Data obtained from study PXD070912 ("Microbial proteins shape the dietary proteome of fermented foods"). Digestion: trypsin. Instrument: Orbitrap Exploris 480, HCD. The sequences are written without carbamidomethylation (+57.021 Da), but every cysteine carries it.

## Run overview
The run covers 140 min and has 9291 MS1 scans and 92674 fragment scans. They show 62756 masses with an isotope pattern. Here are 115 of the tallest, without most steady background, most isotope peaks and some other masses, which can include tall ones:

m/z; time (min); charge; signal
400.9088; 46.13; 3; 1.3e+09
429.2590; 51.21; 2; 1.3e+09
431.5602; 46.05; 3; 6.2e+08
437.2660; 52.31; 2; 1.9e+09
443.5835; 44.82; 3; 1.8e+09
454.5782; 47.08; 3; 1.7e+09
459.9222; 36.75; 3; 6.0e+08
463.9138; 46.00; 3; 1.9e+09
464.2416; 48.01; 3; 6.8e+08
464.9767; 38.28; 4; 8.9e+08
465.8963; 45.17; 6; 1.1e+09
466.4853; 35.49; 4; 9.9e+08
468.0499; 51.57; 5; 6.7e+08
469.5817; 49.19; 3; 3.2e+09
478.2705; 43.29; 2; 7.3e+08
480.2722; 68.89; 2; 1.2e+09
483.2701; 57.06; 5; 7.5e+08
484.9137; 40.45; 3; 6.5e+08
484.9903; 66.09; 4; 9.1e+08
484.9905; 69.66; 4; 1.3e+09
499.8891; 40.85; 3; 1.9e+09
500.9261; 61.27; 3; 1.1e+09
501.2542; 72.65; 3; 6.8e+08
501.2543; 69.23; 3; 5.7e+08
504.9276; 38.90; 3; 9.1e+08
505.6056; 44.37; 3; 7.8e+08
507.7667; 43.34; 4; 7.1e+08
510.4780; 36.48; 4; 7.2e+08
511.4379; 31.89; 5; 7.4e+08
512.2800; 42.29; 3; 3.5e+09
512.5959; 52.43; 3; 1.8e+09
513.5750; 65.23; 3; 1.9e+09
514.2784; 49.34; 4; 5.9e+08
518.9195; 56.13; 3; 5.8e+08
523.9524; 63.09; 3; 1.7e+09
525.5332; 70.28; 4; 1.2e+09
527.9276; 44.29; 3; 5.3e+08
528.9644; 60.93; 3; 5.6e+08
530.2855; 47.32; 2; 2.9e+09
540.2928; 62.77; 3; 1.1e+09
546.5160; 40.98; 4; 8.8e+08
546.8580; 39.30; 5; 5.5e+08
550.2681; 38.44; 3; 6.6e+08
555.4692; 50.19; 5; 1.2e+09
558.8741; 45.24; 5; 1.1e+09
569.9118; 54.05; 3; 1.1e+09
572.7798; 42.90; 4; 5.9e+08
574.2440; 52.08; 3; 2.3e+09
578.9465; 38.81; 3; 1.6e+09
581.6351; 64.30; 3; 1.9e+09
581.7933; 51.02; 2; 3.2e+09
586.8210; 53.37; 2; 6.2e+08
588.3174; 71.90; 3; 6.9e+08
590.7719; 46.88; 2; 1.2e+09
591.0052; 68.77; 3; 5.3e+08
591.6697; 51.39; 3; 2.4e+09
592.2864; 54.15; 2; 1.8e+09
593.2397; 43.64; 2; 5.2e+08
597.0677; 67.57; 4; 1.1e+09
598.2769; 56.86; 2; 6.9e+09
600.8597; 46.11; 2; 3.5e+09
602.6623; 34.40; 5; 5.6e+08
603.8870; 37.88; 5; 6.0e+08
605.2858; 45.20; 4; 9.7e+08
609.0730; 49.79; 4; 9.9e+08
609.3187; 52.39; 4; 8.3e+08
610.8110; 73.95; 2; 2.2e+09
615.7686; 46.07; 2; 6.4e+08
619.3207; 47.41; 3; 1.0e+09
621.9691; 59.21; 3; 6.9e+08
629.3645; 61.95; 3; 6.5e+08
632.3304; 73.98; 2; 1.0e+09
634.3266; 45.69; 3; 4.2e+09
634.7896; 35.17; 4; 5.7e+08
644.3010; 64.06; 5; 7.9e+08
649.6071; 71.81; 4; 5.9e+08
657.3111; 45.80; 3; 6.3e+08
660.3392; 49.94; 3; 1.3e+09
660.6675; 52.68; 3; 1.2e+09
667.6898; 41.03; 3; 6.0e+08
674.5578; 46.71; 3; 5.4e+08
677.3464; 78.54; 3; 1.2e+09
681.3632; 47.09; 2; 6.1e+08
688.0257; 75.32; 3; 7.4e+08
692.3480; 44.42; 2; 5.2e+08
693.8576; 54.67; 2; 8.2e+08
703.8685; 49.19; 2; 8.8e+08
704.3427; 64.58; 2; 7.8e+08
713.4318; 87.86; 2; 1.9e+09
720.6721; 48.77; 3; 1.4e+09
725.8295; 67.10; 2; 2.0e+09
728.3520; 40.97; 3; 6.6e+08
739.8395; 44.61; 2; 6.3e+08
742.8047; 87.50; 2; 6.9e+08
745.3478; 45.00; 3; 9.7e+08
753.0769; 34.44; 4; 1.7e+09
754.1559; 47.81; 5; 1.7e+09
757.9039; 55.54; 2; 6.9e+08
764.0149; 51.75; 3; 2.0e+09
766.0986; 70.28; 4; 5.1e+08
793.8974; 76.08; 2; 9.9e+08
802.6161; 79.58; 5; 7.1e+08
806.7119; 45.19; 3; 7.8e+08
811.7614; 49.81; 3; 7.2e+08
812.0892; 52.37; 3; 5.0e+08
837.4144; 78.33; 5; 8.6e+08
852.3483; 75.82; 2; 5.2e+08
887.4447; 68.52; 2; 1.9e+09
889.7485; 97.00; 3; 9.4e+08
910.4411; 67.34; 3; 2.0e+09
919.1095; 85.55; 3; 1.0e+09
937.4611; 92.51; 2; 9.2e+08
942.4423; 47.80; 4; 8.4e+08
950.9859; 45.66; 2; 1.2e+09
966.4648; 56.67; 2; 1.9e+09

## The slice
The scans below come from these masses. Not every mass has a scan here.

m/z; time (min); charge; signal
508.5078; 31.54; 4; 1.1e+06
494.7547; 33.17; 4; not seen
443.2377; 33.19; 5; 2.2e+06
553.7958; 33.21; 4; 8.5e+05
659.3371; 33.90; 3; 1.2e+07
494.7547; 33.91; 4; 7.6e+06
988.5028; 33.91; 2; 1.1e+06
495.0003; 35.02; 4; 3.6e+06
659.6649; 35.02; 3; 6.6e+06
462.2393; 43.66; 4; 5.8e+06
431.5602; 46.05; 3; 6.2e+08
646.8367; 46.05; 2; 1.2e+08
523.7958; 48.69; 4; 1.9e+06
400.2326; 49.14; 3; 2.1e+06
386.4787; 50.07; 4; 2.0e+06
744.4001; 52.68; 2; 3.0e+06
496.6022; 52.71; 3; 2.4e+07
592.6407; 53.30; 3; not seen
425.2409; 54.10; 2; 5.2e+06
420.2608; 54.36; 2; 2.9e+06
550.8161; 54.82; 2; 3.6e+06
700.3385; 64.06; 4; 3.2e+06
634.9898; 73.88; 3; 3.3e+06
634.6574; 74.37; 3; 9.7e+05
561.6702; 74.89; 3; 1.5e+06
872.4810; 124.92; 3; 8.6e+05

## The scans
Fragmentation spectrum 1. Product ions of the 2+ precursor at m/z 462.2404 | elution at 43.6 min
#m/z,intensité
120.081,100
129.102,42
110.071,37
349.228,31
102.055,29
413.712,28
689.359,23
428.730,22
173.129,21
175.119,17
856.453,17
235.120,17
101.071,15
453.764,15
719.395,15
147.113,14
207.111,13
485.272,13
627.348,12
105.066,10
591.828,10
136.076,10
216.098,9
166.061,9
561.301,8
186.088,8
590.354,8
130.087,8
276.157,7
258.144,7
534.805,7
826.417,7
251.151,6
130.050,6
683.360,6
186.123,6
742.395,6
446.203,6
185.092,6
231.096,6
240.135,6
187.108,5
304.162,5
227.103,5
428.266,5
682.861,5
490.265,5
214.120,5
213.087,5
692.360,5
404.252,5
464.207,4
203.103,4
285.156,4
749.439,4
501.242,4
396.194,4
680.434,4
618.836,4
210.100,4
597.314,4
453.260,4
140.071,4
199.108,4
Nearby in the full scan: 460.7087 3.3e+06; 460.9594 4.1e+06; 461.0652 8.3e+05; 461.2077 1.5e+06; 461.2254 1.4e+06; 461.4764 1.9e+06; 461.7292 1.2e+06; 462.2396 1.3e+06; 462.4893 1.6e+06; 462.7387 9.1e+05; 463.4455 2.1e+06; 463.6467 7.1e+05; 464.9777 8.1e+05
Fragment matches:
  175.119 y1
  304.162 y2
  561.301 y4
  689.359 y5
  826.417 y6
  413.712 y6^2
  235.120 b2
  101.071 immonium Q
  102.055 immonium E
  110.071 immonium H
Proposed peptide: PHQKEER (0.95)

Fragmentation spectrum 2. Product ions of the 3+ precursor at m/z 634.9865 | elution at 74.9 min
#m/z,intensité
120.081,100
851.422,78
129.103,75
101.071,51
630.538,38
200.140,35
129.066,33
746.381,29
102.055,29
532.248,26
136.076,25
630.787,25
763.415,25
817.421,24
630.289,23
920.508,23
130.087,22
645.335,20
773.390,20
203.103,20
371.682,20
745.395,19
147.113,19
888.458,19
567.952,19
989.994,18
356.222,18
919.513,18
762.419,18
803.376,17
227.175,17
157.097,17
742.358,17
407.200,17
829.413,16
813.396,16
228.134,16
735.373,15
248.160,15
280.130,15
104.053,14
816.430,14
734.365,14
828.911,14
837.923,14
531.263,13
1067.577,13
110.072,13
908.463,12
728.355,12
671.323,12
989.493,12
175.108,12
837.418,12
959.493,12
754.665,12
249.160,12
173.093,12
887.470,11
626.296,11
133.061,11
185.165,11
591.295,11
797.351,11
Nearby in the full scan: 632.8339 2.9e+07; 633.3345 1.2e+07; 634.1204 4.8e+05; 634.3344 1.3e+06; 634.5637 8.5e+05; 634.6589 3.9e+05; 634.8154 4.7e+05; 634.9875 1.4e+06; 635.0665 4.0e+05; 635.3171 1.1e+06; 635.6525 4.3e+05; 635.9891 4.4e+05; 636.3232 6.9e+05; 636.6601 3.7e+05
Fragment matches:
  532.248 y4
  645.335 y5
  746.381 y6
  817.421 y7
  888.458 y8
  959.493 y9
  203.103 b2
  175.108 a2
  101.071 immonium Q
  104.053 immonium M
Proposed peptide: TTPGGVAASMAAAATLNQN[Deamidated]R (0.45) / TTPGGVAASMAAAATLN[Deamidated]QNR (0.30) / TTPGGVAASMAAAATLNQ[Deamidated]NR (0.15)
Too few site-determining ions to place the modification firmly.

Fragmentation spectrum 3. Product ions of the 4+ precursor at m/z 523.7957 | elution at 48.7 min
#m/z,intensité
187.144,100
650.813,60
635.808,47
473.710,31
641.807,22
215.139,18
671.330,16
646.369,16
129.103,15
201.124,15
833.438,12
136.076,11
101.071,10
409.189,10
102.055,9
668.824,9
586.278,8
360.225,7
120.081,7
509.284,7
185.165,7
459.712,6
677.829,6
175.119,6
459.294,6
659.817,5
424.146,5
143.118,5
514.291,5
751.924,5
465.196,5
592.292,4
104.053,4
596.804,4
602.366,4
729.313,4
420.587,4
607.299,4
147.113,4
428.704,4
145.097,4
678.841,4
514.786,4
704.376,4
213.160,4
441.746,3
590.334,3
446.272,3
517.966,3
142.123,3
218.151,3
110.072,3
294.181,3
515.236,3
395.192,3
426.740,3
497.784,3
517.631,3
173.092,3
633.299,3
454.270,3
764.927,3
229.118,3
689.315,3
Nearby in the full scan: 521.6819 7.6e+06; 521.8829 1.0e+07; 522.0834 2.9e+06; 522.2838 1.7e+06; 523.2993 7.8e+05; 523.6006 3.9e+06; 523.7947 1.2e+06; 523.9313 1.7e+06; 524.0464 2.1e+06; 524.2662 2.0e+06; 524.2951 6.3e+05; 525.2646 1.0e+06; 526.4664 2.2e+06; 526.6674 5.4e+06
Fragment matches:
  147.113 y1
  218.151 y2
  145.097 y3^2
  360.225 y4
  459.294 y5
  590.334 y6
  704.376 y7
  751.924 b13^2
  129.103 y1-18
  201.124 y2-17
  102.055 immonium E
  104.053 immonium M
  136.076 immonium Y
Proposed peptide: TRKYTEVKPALTNMVAAAK (0.90)

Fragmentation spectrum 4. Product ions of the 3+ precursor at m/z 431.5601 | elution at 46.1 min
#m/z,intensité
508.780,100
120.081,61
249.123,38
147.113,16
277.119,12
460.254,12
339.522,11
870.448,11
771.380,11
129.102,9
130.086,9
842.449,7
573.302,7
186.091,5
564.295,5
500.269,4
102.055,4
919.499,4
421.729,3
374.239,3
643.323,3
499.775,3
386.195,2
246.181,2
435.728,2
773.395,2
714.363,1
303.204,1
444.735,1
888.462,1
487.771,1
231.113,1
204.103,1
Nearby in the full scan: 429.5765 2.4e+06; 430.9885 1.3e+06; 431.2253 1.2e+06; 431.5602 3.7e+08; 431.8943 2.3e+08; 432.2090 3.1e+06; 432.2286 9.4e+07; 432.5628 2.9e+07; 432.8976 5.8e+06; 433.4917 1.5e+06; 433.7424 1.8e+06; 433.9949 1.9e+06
Fragment matches:
  147.113 y1
  246.181 y2
  303.204 y3
  374.239 y4
  919.499 y8
  460.254 y8^2
  508.780 y9^2
  339.522 y9^3
  573.302 y10^2
  277.119 b2
  129.102 y1-18
  130.086 y1-17
  499.775 y9-18^2
  500.269 y9-17^2
  564.295 y10-18^2
  249.123 a2
  643.323 int PPRYE
  714.363 int PPRYEA
  102.055 immonium E
  120.081 immonium F
Proposed peptide: FEPPRYEAGVK (0.99)

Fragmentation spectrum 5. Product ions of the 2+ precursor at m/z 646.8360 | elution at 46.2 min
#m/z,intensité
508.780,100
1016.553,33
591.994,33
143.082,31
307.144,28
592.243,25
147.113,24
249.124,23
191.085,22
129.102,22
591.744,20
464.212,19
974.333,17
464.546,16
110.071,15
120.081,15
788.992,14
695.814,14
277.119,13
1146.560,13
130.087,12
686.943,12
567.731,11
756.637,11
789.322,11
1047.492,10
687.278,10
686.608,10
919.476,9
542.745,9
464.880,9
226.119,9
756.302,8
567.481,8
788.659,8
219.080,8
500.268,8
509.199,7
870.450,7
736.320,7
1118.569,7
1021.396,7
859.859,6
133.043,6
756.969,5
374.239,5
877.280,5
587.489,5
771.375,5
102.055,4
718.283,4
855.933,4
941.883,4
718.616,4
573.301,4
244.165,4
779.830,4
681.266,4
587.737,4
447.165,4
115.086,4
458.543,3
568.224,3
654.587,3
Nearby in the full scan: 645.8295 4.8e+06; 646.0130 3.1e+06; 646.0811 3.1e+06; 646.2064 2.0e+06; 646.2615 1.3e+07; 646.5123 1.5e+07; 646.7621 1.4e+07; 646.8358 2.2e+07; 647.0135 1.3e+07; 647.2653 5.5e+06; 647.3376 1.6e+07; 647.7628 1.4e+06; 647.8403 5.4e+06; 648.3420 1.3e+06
The same neutral mass as scan 4, in a different charge state and at about the same time. Recurring here: that scan's b2, y1, y4, y9^2 and y10^2.
Fragment matches:
  147.113 y1
  374.239 y4
  1016.553 y9
  508.780 y9^2
  573.301 y10^2
  277.119 b2
  1047.492 b9
  1146.560 b10
  129.102 y1-18
  130.087 y1-17
  500.268 y9-17^2
  249.124 a2
  1118.569 a10
  102.055 immonium E
  120.081 immonium F
Proposed peptide: FEPPRYEAGVK (0.98)

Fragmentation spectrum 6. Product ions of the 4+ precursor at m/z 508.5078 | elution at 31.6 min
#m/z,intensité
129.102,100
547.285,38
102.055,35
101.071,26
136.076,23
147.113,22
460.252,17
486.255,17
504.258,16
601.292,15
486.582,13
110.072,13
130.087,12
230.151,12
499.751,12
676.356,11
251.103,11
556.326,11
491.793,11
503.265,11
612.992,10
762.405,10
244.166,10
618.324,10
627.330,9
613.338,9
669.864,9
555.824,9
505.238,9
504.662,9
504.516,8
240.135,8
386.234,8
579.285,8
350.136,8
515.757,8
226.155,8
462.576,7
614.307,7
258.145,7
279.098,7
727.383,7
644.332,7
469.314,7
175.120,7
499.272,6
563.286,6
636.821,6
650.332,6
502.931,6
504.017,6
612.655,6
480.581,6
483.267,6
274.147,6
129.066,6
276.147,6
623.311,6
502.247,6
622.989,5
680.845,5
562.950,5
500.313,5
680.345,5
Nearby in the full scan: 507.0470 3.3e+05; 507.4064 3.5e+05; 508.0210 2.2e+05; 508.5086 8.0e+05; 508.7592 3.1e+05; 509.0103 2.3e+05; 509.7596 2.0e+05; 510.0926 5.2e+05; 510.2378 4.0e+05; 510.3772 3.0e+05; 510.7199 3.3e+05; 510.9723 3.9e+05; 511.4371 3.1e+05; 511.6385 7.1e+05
Fragment matches:
  147.113 y1
  460.252 y5
  547.285 y6
  274.147 y6^2
  618.324 y7
  563.286 y11^2
  627.330 y12^2
  762.405 y15^2
  562.950 y16^3
  601.292 y17^3
  230.151 b2
  579.285 b5
  504.258 b9^2
  129.102 y1-18
  130.087 y1-17
  258.145 y2-17
  350.136 int DYA
  101.071 immonium Q
  136.076 immonium Y
Proposed peptide: TKDYAAQKTKDYASGGAQK (0.99)

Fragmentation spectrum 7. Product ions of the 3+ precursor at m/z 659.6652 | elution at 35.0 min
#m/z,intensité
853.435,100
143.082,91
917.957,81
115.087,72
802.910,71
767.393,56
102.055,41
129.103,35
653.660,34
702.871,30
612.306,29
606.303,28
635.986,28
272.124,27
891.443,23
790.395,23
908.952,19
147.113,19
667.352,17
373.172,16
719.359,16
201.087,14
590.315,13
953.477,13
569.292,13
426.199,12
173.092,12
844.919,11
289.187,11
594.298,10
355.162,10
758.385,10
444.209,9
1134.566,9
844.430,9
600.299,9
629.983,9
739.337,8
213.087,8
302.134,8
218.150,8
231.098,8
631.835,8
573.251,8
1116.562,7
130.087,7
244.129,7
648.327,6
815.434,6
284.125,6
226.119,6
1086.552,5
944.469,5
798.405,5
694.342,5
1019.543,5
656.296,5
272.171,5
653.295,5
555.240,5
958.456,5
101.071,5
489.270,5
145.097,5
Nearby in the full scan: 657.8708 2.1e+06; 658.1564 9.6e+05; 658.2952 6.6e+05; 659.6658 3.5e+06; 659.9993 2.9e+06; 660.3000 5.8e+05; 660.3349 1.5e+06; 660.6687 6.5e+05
Fragment matches:
  147.113 y1
  218.150 y2
  289.187 y3
  145.097 y3^2
  489.270 y5
  590.315 y6
  719.359 y7
  790.395 y8
  891.443 y9
  1019.543 y10
  1134.566 y11
  631.835 y12^2
  667.352 y13^2
  702.871 y14^2
  767.393 y15^2
  802.910 y16^2
  853.435 y17^2
  569.292 y17^3
  917.957 y18^2
  612.306 y18^3
  953.477 y19^2
  635.986 y19^3
  143.082 b2
  272.124 b3
  373.172 b4
  444.209 b5
  573.251 b6
  958.456 b10
  1086.552 b11
  594.298 b12^2
  694.342 b14^2
  129.103 y1-18
  130.087 y1-17
  1116.562 y11-18
  758.385 y15-18^2
  844.430 y17-18^2
  908.952 y18-18^2
  944.469 y19-18^2
  355.162 b4-18
  426.199 b5-18
  555.240 b6-18
  115.087 a2
  244.129 a3
  653.660 prec-18^3
  173.092 int TA
  201.087 int AE
  213.087 int ET-18
  231.098 int ET
  284.125 int AET-18
  302.134 int AET
  102.055 immonium E
Proposed peptide: AAETAEAAKN[Deamidated]KTAETAEAAK (0.99)

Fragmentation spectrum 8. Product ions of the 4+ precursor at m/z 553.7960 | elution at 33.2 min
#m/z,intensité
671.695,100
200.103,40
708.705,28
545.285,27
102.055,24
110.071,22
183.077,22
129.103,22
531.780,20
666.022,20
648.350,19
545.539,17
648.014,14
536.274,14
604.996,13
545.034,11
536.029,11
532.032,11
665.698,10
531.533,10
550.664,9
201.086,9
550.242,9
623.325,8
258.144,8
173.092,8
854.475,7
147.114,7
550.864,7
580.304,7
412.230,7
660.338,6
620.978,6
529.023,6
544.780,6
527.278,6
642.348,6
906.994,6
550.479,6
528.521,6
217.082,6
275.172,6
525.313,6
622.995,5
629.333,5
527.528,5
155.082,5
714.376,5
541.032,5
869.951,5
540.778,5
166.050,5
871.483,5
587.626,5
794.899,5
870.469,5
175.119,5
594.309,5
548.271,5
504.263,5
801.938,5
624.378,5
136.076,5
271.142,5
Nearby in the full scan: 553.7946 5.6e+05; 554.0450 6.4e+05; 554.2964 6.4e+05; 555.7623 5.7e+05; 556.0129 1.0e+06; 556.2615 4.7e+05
Fragment matches:
  147.114 y1
  275.172 y2
  412.230 y3
  525.313 y4
  624.378 y5
  854.475 y7
  871.483 y16^2
  906.994 y17^2
  604.996 y17^3
  648.014 y18^3
  671.695 y19^3
  714.376 y20^3
  200.103 b2
  271.142 b3
  794.899 b16^2
  129.103 y1-18
  258.144 y2-17
  580.304 y11-17^2
  183.077 b2-17
  155.082 int PG
  173.092 int AT
  201.086 int AE
  102.055 immonium E
  110.071 immonium H
  648.350 y18^3+i
Proposed peptide: AQAEASKRPPGHGATEVLHQK (0.99)

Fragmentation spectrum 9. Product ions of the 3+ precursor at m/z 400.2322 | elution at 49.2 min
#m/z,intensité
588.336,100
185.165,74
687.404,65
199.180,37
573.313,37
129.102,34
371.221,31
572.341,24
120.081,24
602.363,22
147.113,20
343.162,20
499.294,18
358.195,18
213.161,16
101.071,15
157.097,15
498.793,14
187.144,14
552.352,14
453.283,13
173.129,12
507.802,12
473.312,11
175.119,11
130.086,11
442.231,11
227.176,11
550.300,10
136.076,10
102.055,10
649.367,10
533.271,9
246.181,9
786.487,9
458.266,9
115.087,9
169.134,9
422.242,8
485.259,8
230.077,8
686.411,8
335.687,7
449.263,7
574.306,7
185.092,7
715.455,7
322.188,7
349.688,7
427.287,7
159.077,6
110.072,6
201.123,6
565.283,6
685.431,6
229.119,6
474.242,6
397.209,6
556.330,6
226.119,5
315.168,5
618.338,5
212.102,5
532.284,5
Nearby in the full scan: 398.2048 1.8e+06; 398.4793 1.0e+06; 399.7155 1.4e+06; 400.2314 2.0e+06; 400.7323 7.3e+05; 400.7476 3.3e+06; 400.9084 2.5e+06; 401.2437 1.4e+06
Fragment matches:
  147.113 y1
  602.363 y5
  715.455 y6
  786.487 y7
  458.266 y8^2
  507.802 y9^2
  556.330 y10^2
  371.221 y10^3
  185.092 b2
  129.102 y1-18
  130.086 y1-17
  449.263 y8-18^2
  498.793 y9-18^2
  499.294 y9-17^2
  157.097 a2
  102.055 immonium E
Proposed peptide: SPVEALGEIRK (0.99)
Apparently also in the isolation window: NKPLVVQFQK, charge 3, m/z 400.91; its peaks: y3 422.242, b4 453.283, y4 550.300, b5 552.352, y5 649.367

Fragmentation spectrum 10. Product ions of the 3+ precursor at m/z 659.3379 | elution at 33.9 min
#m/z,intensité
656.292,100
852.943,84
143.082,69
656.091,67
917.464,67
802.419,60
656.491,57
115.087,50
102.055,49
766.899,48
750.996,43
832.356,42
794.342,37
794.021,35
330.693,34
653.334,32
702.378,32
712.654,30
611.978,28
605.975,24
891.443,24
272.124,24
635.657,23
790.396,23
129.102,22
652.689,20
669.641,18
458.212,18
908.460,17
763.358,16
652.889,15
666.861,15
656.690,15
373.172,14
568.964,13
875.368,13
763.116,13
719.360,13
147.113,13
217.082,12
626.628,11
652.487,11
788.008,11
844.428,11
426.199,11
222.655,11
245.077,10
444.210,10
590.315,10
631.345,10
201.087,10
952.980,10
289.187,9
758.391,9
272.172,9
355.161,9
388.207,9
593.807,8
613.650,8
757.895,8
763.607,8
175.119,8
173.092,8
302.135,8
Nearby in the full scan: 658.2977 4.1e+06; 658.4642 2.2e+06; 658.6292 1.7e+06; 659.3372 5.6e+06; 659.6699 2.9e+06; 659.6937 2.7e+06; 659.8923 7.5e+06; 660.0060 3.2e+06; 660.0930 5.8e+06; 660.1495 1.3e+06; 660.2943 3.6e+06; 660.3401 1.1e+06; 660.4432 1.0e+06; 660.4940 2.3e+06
Relative to scan 7, this peptide measures about 0.98 Da lighter. Recurring here: scan 7's b4, b5, y1, y3, y6, y7, y8 and y9. Shifted by that mass, divided by the ion's charge: that scan's b12^2 to 593.807, y12^2 to 631.345, y13^2 to 666.861, y14^2 to 702.378, y15^2 to 766.899.
Fragment matches:
  147.113 y1
  289.187 y3
  590.315 y6
  719.360 y7
  790.396 y8
  891.443 y9
  631.345 y12^2
  666.861 y13^2
  702.378 y14^2
  766.899 y15^2
  802.419 y16^2
  852.943 y17^2
  568.964 y17^3
  917.464 y18^2
  611.978 y18^3
  952.980 y19^2
  635.657 y19^3
  143.082 b2
  272.124 b3
  373.172 b4
  444.210 b5
  593.807 b12^2
  129.102 y1-18
  757.895 y15-18^2
  758.391 y15-17^2
  844.428 y17-17^2
  908.460 y18-18^2
  355.161 b4-18
  426.199 b5-18
  115.087 a2
  653.334 prec-18^3
  173.092 int TA
  201.087 int AE
  302.135 int AET
  102.055 immonium E
Proposed peptide: AAETAEAAKNKTAETAEAAK (0.99)

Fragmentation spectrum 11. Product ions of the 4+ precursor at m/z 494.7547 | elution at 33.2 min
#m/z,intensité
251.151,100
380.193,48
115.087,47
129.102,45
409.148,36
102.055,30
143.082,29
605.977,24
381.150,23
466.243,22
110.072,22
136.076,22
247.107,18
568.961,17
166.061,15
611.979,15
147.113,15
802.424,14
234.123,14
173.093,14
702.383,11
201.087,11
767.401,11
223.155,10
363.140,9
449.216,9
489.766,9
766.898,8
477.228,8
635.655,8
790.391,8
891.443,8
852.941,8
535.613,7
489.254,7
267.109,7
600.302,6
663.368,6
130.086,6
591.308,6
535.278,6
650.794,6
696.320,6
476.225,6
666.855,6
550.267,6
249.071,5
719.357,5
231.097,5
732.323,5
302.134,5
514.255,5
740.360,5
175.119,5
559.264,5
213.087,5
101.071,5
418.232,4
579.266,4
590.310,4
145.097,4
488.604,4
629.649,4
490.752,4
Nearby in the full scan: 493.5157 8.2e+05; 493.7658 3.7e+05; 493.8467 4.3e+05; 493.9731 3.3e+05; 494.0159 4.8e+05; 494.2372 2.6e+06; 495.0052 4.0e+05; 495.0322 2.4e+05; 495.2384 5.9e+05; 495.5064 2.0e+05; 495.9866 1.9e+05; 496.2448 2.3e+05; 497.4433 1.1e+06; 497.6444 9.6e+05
The same neutral mass as scan 10, at another charge. The peaks in common include scan 10's y13^2, y14^2, y15^2, y16^2, y17^2, y17^3, y18^3 and y19^3.
Fragment matches:
  147.113 y1
  145.097 y3^2
  418.232 y4
  590.310 y6
  719.357 y7
  790.391 y8
  891.443 y9
  666.855 y13^2
  702.383 y14^2
  766.898 y15^2
  802.424 y16^2
  535.278 y16^3
  852.941 y17^2
  568.961 y17^3
  611.979 y18^3
  635.655 y19^3
  143.082 b2
  129.102 y1-18
  130.086 y1-17
  115.087 a2
  302.134 int AET
  102.055 immonium E
  535.613 y16^3+i
  767.401 y15^2+i
Proposed peptide: AAETAEAAKNKTAETAEAAK (0.99)

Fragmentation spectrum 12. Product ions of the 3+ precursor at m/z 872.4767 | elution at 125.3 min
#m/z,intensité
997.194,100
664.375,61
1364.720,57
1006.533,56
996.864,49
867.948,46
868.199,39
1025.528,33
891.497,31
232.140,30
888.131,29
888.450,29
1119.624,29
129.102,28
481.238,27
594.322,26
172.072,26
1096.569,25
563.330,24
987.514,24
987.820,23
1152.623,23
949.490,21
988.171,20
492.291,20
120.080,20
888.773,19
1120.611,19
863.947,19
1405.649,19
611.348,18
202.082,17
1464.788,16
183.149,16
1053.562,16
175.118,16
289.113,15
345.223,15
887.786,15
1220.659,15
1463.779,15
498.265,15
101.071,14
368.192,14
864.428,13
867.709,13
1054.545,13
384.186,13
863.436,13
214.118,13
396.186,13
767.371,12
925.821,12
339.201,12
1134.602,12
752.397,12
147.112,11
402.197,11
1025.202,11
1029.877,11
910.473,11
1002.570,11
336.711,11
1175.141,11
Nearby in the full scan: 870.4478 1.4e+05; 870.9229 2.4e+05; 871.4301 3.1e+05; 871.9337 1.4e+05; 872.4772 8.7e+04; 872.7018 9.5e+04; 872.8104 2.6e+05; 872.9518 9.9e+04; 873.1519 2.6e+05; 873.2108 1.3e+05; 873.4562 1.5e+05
Fragment matches:
  175.118 y1
  232.140 y2
  345.223 y3
  492.291 y4
  563.330 y5
  664.375 y6
  891.497 y8
  1006.533 y9
  1220.659 y11
  1364.720 y13
  1463.779 y14
  172.072 b2
  498.265 b6
  611.348 b7
  1053.562 b12
  1152.623 b13
  481.238 b6-17
  594.322 b7-17
  752.397 b9-17
  214.118 int VGG
  120.080 immonium F
  1464.788 y14+i
Proposed peptide: GNVGGLIGTGLNVVGSTLDNLTAFLGR (0.99)

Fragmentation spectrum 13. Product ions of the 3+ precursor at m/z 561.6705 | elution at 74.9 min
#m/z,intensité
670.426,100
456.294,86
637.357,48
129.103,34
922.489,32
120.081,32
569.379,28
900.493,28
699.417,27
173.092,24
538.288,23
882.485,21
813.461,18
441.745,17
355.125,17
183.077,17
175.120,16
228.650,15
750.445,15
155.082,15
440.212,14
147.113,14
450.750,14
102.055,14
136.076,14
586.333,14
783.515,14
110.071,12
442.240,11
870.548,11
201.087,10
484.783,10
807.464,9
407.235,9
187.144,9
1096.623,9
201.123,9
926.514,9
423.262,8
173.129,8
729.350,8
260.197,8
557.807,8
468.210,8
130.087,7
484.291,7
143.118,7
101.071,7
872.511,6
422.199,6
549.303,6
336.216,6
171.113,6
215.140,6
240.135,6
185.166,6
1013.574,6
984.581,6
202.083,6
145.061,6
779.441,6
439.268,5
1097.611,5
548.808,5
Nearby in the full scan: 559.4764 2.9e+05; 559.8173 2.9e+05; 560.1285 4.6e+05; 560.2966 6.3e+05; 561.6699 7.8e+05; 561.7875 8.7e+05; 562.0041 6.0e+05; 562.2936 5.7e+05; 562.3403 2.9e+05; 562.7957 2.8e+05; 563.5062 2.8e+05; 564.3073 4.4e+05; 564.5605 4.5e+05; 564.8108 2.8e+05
Fragment matches:
  175.120 y1
  456.294 y4
  228.650 y4^2
  569.379 y5
  670.426 y6
  783.515 y7
  870.548 y8
  984.581 y9
  586.333 b6
  699.417 b7
  813.461 b8
  407.235 b8^2
  900.493 b9
  450.750 b9^2
  1013.574 b10
  439.268 y4-17
  882.485 b9-18
  441.745 b9-18^2
  442.240 b9-17^2
  1096.623 b11-18
  548.808 b11-18^2
  549.303 b11-17^2
  101.071 a2
  173.129 int IS-28
  187.144 int TL-28
  201.123 int IS
  202.083 int NS
  215.140 int TL
Proposed peptide: AGRISTLNSLTLPALR (0.99)
Apparently also in the isolation window: EADGIVDYLK, charge 2, m/z 561.79; its peaks: y1 147.113, b2 201.087, y2 260.197, y3 423.262, y4 538.288, y5 637.357, y6 750.445, y7 807.464, y8 922.489

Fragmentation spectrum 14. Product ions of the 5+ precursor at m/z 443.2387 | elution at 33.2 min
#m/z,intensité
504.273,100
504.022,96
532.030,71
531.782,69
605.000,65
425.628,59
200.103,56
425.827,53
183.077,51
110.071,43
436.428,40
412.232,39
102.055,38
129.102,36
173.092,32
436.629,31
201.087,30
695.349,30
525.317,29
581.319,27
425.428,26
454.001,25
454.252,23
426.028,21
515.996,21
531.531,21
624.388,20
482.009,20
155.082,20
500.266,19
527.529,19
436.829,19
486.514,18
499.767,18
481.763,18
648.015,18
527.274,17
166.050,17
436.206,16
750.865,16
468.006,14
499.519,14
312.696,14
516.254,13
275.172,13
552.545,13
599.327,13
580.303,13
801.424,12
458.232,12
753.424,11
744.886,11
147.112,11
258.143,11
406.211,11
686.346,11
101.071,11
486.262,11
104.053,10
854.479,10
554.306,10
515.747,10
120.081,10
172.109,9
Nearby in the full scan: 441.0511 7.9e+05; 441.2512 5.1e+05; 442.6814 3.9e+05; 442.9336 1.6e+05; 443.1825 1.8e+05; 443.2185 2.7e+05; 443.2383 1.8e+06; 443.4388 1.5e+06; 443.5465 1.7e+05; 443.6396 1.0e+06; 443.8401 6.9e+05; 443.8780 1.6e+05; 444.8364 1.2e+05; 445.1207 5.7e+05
Same neutral mass as scan 8, in a different charge state and at about the same time. Shared peaks include scan 8's y1, y2, y3, y4, y5, y7, y17^3 and y18^3.
Fragment matches:
  147.112 y1
  275.172 y2
  412.232 y3
  525.317 y4
  624.388 y5
  312.696 y5^2
  753.424 y6
  854.479 y7
  581.319 y16^3
  605.000 y17^3
  648.015 y18^3
  200.103 b2
  686.346 b7
  129.102 y1-18
  258.143 y2-17
  454.252 y8-18^2
  580.303 y11-17^2
  183.077 b2-17
  172.109 a2
  101.071 immonium Q
  102.055 immonium E
  110.071 immonium H
Proposed peptide: AQAEASKRPPGHGATEVLHQK (0.99)

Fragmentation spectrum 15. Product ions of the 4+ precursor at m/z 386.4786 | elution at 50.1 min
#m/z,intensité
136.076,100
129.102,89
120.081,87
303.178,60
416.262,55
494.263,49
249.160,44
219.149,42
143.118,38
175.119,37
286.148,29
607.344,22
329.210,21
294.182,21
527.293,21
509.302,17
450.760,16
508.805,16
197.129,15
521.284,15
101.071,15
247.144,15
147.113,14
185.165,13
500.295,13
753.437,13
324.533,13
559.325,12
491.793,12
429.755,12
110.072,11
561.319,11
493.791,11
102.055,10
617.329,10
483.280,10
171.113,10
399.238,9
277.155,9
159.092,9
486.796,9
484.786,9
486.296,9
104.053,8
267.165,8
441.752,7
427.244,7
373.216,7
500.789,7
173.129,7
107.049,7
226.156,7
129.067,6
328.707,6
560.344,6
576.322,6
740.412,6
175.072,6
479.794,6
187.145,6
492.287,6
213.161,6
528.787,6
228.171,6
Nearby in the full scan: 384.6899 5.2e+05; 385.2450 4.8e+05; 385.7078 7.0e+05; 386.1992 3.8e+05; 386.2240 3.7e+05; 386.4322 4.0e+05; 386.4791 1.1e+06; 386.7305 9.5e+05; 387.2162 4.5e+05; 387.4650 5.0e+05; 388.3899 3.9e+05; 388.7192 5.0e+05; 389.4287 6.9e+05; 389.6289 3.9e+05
Fragment matches:
  175.119 y1
  303.178 y2
  416.262 y3
  491.793 y8^2
  247.144 b2
  561.319 b4
  450.760 b7^2
  500.295 b8^2
  286.148 y2-17
  399.238 y3-17
  527.293 y4-17
  740.412 y6-17
  483.280 y8-17^2
  576.322 y9-17^2
  441.752 b7-18^2
  219.149 a2
  101.071 immonium Q
  120.081 immonium F
  159.092 immonium W
Proposed peptide: FVKWPKNVQIQR (0.99)

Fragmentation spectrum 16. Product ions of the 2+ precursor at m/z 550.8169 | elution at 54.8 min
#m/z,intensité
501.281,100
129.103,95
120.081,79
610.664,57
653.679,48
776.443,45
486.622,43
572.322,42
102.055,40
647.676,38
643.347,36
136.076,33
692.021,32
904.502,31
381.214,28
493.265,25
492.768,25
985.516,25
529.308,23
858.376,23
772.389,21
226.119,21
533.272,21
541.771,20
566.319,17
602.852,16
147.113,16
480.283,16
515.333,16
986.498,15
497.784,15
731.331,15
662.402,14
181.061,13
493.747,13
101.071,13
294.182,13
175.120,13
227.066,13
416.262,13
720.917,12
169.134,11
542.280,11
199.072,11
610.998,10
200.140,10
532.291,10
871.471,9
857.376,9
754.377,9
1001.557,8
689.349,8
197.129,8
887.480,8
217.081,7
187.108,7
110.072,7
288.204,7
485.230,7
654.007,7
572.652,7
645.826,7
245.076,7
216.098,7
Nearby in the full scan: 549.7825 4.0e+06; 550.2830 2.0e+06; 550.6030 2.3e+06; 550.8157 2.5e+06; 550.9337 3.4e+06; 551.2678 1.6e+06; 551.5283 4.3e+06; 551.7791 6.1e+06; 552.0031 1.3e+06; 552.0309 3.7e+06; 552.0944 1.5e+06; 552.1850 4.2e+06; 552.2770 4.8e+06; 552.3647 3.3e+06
Fragment matches:
  175.120 y1
  416.262 y4
  515.333 y5
  662.402 y6
  776.443 y7
  904.502 y8
  1001.557 y9
  501.281 y9^2
  197.129 b2
  887.480 y8-17
  492.768 y9-17^2
  169.134 a2
  101.071 immonium Q
  120.081 immonium F
Proposed peptide: VPQNFVVAAR (0.99)

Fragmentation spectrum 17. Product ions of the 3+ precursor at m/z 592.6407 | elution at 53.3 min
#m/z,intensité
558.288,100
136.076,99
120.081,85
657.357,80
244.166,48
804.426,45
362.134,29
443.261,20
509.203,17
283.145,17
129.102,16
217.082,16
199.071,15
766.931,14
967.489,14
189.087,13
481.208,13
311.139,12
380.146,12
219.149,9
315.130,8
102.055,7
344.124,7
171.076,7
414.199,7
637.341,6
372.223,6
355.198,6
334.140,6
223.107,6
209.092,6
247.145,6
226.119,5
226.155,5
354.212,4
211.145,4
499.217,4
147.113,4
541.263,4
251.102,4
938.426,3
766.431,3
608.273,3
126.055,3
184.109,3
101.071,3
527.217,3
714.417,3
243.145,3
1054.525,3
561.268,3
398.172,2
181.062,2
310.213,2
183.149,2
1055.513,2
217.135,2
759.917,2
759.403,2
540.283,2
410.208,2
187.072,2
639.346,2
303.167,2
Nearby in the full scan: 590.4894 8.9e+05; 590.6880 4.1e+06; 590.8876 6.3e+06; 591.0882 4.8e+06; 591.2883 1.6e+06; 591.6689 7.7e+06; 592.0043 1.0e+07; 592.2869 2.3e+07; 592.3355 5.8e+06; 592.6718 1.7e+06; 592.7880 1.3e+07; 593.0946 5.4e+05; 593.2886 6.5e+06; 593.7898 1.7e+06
Fragment matches: none made
Proposed peptide: not identified
Some peaks fit a peptide that may have been co-isolated: ESYFVDAQPK, charge 2, m/z 592.28; its peaks: y1 147.113, b2 217.082, y2 244.166, y3 372.223, b3 380.146, y4 443.261, b4 527.217, y5 558.288, y6 657.357, y7 804.426, y8 967.489, y9 1054.525

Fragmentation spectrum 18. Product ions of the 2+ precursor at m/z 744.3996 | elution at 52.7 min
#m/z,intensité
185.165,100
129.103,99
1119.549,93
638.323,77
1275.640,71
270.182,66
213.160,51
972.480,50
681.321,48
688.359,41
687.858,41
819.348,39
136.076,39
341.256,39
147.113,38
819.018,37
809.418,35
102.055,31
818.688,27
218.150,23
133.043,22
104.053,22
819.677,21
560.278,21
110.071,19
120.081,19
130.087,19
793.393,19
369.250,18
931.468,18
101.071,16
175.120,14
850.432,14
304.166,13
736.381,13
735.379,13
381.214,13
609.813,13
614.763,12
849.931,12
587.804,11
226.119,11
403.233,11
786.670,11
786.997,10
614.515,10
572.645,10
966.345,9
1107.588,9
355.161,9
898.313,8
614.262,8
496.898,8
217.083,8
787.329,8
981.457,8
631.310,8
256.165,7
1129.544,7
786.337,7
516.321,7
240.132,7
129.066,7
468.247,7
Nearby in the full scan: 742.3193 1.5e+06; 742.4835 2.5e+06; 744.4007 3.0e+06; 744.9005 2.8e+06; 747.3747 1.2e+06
Fragment matches:
  147.113 y1
  218.150 y2
  381.214 y3
  681.321 y6
  809.418 y7
  972.480 y8
  1119.549 y9
  560.278 y9^2
  609.813 y10^2
  1275.640 y11
  638.323 y11^2
  687.858 y12^2
  213.160 b2
  270.182 b3
  369.250 b4
  516.321 b5
  1107.588 b10
  129.103 y1-18
  130.087 y1-17
  185.165 a2
  341.256 a4
  256.165 int VGV
  304.166 int GVF
  403.233 int VGVF
  102.055 immonium E
  120.081 immonium F
  136.076 immonium Y
  688.359 y12^2+i
Proposed peptide: IVGVFYKGNEYAK (0.99)

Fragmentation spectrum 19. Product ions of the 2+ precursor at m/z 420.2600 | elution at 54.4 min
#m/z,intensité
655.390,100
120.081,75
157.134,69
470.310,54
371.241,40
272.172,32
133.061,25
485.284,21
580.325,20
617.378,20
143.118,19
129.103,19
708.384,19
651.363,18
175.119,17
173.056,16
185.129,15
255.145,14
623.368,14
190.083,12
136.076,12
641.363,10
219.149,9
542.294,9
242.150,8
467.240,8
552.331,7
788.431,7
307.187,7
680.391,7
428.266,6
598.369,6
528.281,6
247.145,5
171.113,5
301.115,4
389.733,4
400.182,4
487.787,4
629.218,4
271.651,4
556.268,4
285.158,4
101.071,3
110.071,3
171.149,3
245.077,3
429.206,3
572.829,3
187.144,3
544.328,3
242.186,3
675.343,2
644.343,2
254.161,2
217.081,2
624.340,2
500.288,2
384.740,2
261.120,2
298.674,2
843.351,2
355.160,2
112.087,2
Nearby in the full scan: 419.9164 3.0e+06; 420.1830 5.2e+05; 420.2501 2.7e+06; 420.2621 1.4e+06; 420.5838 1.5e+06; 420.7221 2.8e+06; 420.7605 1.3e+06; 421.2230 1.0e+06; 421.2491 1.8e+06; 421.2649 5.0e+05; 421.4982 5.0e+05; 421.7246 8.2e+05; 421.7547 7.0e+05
Fragment matches:
  175.119 y1
  272.172 y2
  371.241 y3
  485.284 y4
  598.369 y5
  655.390 y6
  384.740 y7^2
  185.129 b2
  242.150 b3
  254.161 y2-18
  255.145 y2-17
  157.134 a2
  285.158 int GIN
  112.087 immonium R-17
Proposed peptide: AIGINVPR (0.99)
Apparently also in the isolation window: IKQGDVFVVPR, charge 3, m/z 419.92; its peaks: b2 242.186, y4 470.310, b5 542.294, y5 617.378, b6 641.363, b7 788.431

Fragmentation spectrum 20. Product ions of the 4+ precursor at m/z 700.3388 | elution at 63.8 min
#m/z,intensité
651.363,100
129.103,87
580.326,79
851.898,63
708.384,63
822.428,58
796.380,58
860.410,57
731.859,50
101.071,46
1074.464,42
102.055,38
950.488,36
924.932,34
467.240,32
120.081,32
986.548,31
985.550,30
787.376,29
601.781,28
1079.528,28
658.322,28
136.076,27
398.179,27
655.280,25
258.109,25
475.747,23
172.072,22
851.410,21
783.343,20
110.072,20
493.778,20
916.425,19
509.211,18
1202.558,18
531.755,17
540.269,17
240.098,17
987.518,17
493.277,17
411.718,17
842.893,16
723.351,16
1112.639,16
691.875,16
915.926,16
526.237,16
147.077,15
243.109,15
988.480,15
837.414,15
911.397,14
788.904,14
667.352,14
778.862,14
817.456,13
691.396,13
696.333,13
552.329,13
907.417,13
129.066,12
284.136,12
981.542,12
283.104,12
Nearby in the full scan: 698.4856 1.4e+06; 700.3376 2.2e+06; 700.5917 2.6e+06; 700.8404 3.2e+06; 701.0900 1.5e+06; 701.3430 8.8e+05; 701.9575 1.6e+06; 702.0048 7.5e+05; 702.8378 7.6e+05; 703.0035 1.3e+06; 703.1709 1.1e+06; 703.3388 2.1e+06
Fragment matches: none made
Proposed peptide: no confident match

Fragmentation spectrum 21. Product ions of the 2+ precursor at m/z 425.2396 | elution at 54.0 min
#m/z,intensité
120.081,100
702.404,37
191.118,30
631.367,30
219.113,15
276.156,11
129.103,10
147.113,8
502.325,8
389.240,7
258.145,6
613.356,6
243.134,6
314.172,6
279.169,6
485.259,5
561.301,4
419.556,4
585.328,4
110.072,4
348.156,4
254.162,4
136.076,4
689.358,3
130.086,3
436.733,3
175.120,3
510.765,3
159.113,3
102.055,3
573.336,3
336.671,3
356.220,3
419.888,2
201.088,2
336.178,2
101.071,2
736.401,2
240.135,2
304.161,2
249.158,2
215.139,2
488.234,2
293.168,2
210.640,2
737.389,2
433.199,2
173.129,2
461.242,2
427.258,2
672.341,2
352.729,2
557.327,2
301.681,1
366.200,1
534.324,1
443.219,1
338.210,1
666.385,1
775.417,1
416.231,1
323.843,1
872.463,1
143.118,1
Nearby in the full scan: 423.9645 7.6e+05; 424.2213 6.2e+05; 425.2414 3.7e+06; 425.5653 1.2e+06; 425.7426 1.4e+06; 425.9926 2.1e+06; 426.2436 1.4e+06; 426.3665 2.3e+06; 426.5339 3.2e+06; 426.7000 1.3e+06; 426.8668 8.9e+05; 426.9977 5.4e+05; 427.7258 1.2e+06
Fragment matches:
  147.113 y1
  276.156 y2
  389.240 y3
  502.325 y4
  631.367 y5
  702.404 y6
  219.113 b2
  348.156 b3
  461.242 b4
  129.103 y1-18
  130.086 y1-17
  258.145 y2-18
  613.356 y5-18
  191.118 a2
  416.231 prec-18^2
  201.088 int AE
  215.139 int EI-28
  243.134 int EI
  314.172 int AEI
  338.210 int EIL-18
  356.220 int EIL
  427.258 int AEIL
  485.259 int EILE
  102.055 immonium E
  120.081 immonium F
Proposed peptide: FAEILEK (0.98)

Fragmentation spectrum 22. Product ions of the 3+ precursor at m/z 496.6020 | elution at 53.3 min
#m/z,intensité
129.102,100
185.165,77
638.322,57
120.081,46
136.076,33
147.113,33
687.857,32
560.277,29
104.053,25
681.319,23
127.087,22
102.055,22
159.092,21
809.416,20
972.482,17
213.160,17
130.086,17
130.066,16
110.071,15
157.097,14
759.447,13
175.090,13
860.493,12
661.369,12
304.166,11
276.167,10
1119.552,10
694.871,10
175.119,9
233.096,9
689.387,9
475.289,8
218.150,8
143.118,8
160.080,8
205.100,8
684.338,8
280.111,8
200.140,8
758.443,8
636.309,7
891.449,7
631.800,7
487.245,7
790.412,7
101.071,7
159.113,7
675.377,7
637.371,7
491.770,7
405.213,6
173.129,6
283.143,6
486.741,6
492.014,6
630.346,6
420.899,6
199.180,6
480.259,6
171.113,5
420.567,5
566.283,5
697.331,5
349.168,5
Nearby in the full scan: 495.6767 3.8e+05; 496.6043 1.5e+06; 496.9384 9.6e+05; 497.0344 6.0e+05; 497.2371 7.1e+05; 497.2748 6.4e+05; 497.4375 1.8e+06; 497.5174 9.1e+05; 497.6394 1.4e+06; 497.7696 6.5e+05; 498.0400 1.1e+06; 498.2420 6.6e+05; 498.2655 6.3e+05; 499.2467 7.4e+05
The same neutral mass as scan 18, in a different charge state. The peaks in common include scan 18's y2, y6, y7, y8, y9, y9^2, y11^2 and y12^2.
Fragment matches:
  147.113 y1
  218.150 y2
  681.319 y6
  809.416 y7
  405.213 y7^2
  972.482 y8
  486.741 y8^2
  1119.552 y9
  560.277 y9^2
  638.322 y11^2
  687.857 y12^2
  213.160 b2
  129.102 y1-18
  130.086 y1-17
  200.140 y2-18
  661.369 b6-18
  185.165 a2
  157.097 int VG
  304.166 int GVF
  102.055 immonium E
  120.081 immonium F
  136.076 immonium Y
  487.245 y8^2+i
Proposed peptide: IVGVFYKGNEYAK (0.99)

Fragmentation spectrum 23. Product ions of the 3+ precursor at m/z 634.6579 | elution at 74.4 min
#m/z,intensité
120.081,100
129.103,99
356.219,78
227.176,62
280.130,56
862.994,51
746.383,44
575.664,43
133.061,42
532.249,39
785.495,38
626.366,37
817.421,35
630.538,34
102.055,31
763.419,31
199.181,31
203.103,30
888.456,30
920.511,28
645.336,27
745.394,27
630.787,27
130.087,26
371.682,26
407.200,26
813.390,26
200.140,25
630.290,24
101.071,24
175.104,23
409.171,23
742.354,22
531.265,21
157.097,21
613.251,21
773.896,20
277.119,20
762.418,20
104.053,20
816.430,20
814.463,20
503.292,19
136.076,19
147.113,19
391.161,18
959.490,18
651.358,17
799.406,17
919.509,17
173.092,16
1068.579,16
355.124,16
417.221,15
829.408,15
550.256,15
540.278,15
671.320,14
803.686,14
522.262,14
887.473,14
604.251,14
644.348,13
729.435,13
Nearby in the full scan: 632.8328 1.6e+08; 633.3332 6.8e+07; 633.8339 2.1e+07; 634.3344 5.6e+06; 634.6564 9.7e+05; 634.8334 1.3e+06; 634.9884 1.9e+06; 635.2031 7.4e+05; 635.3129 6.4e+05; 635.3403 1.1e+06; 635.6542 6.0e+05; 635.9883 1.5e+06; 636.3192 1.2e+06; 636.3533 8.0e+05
Fragment matches:
  417.221 y3
  531.265 y4
  644.348 y5
  745.394 y6
  816.430 y7
  887.473 y8
  203.103 b2
  799.406 y7-17
  101.071 immonium Q
  104.053 immonium M
Proposed peptide: TTPGGVAASMAAAATLNQNR (0.90)

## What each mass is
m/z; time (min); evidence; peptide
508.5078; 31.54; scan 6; TKDYAAQKTKDYASGGAQK
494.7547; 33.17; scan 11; AAETAEAAKNKTAETAEAAK
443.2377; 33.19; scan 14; AQAEASKRPPGHGATEVLHQK
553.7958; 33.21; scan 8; AQAEASKRPPGHGATEVLHQK
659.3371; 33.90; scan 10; AAETAEAAKNKTAETAEAAK
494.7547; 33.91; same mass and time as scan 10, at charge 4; AAETAEAAKNKTAETAEAAK
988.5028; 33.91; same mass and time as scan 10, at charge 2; AAETAEAAKNKTAETAEAAK
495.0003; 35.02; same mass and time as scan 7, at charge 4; AAETAEAAKN[Deamidated]KTAETAEAAK
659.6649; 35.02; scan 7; AAETAEAAKN[Deamidated]KTAETAEAAK
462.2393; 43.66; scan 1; PHQKEER
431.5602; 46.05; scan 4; FEPPRYEAGVK
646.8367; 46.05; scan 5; FEPPRYEAGVK
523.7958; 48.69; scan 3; TRKYTEVKPALTNMVAAAK
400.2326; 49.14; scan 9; SPVEALGEIRK
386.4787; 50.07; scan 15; FVKWPKNVQIQR
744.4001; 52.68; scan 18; IVGVFYKGNEYAK
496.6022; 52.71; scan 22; IVGVFYKGNEYAK
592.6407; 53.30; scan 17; unknown
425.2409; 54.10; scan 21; FAEILEK
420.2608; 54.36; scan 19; AIGINVPR
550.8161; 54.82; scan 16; VPQNFVVAAR
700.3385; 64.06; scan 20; unknown
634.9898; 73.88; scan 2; TTPGGVAASMAAAATLNQN[Deamidated]R (site uncertain)
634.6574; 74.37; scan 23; TTPGGVAASMAAAATLNQNR
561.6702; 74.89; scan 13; AGRISTLNSLTLPALR
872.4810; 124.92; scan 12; GNVGGLIGTGLNVVGSTLDNLTAFLGR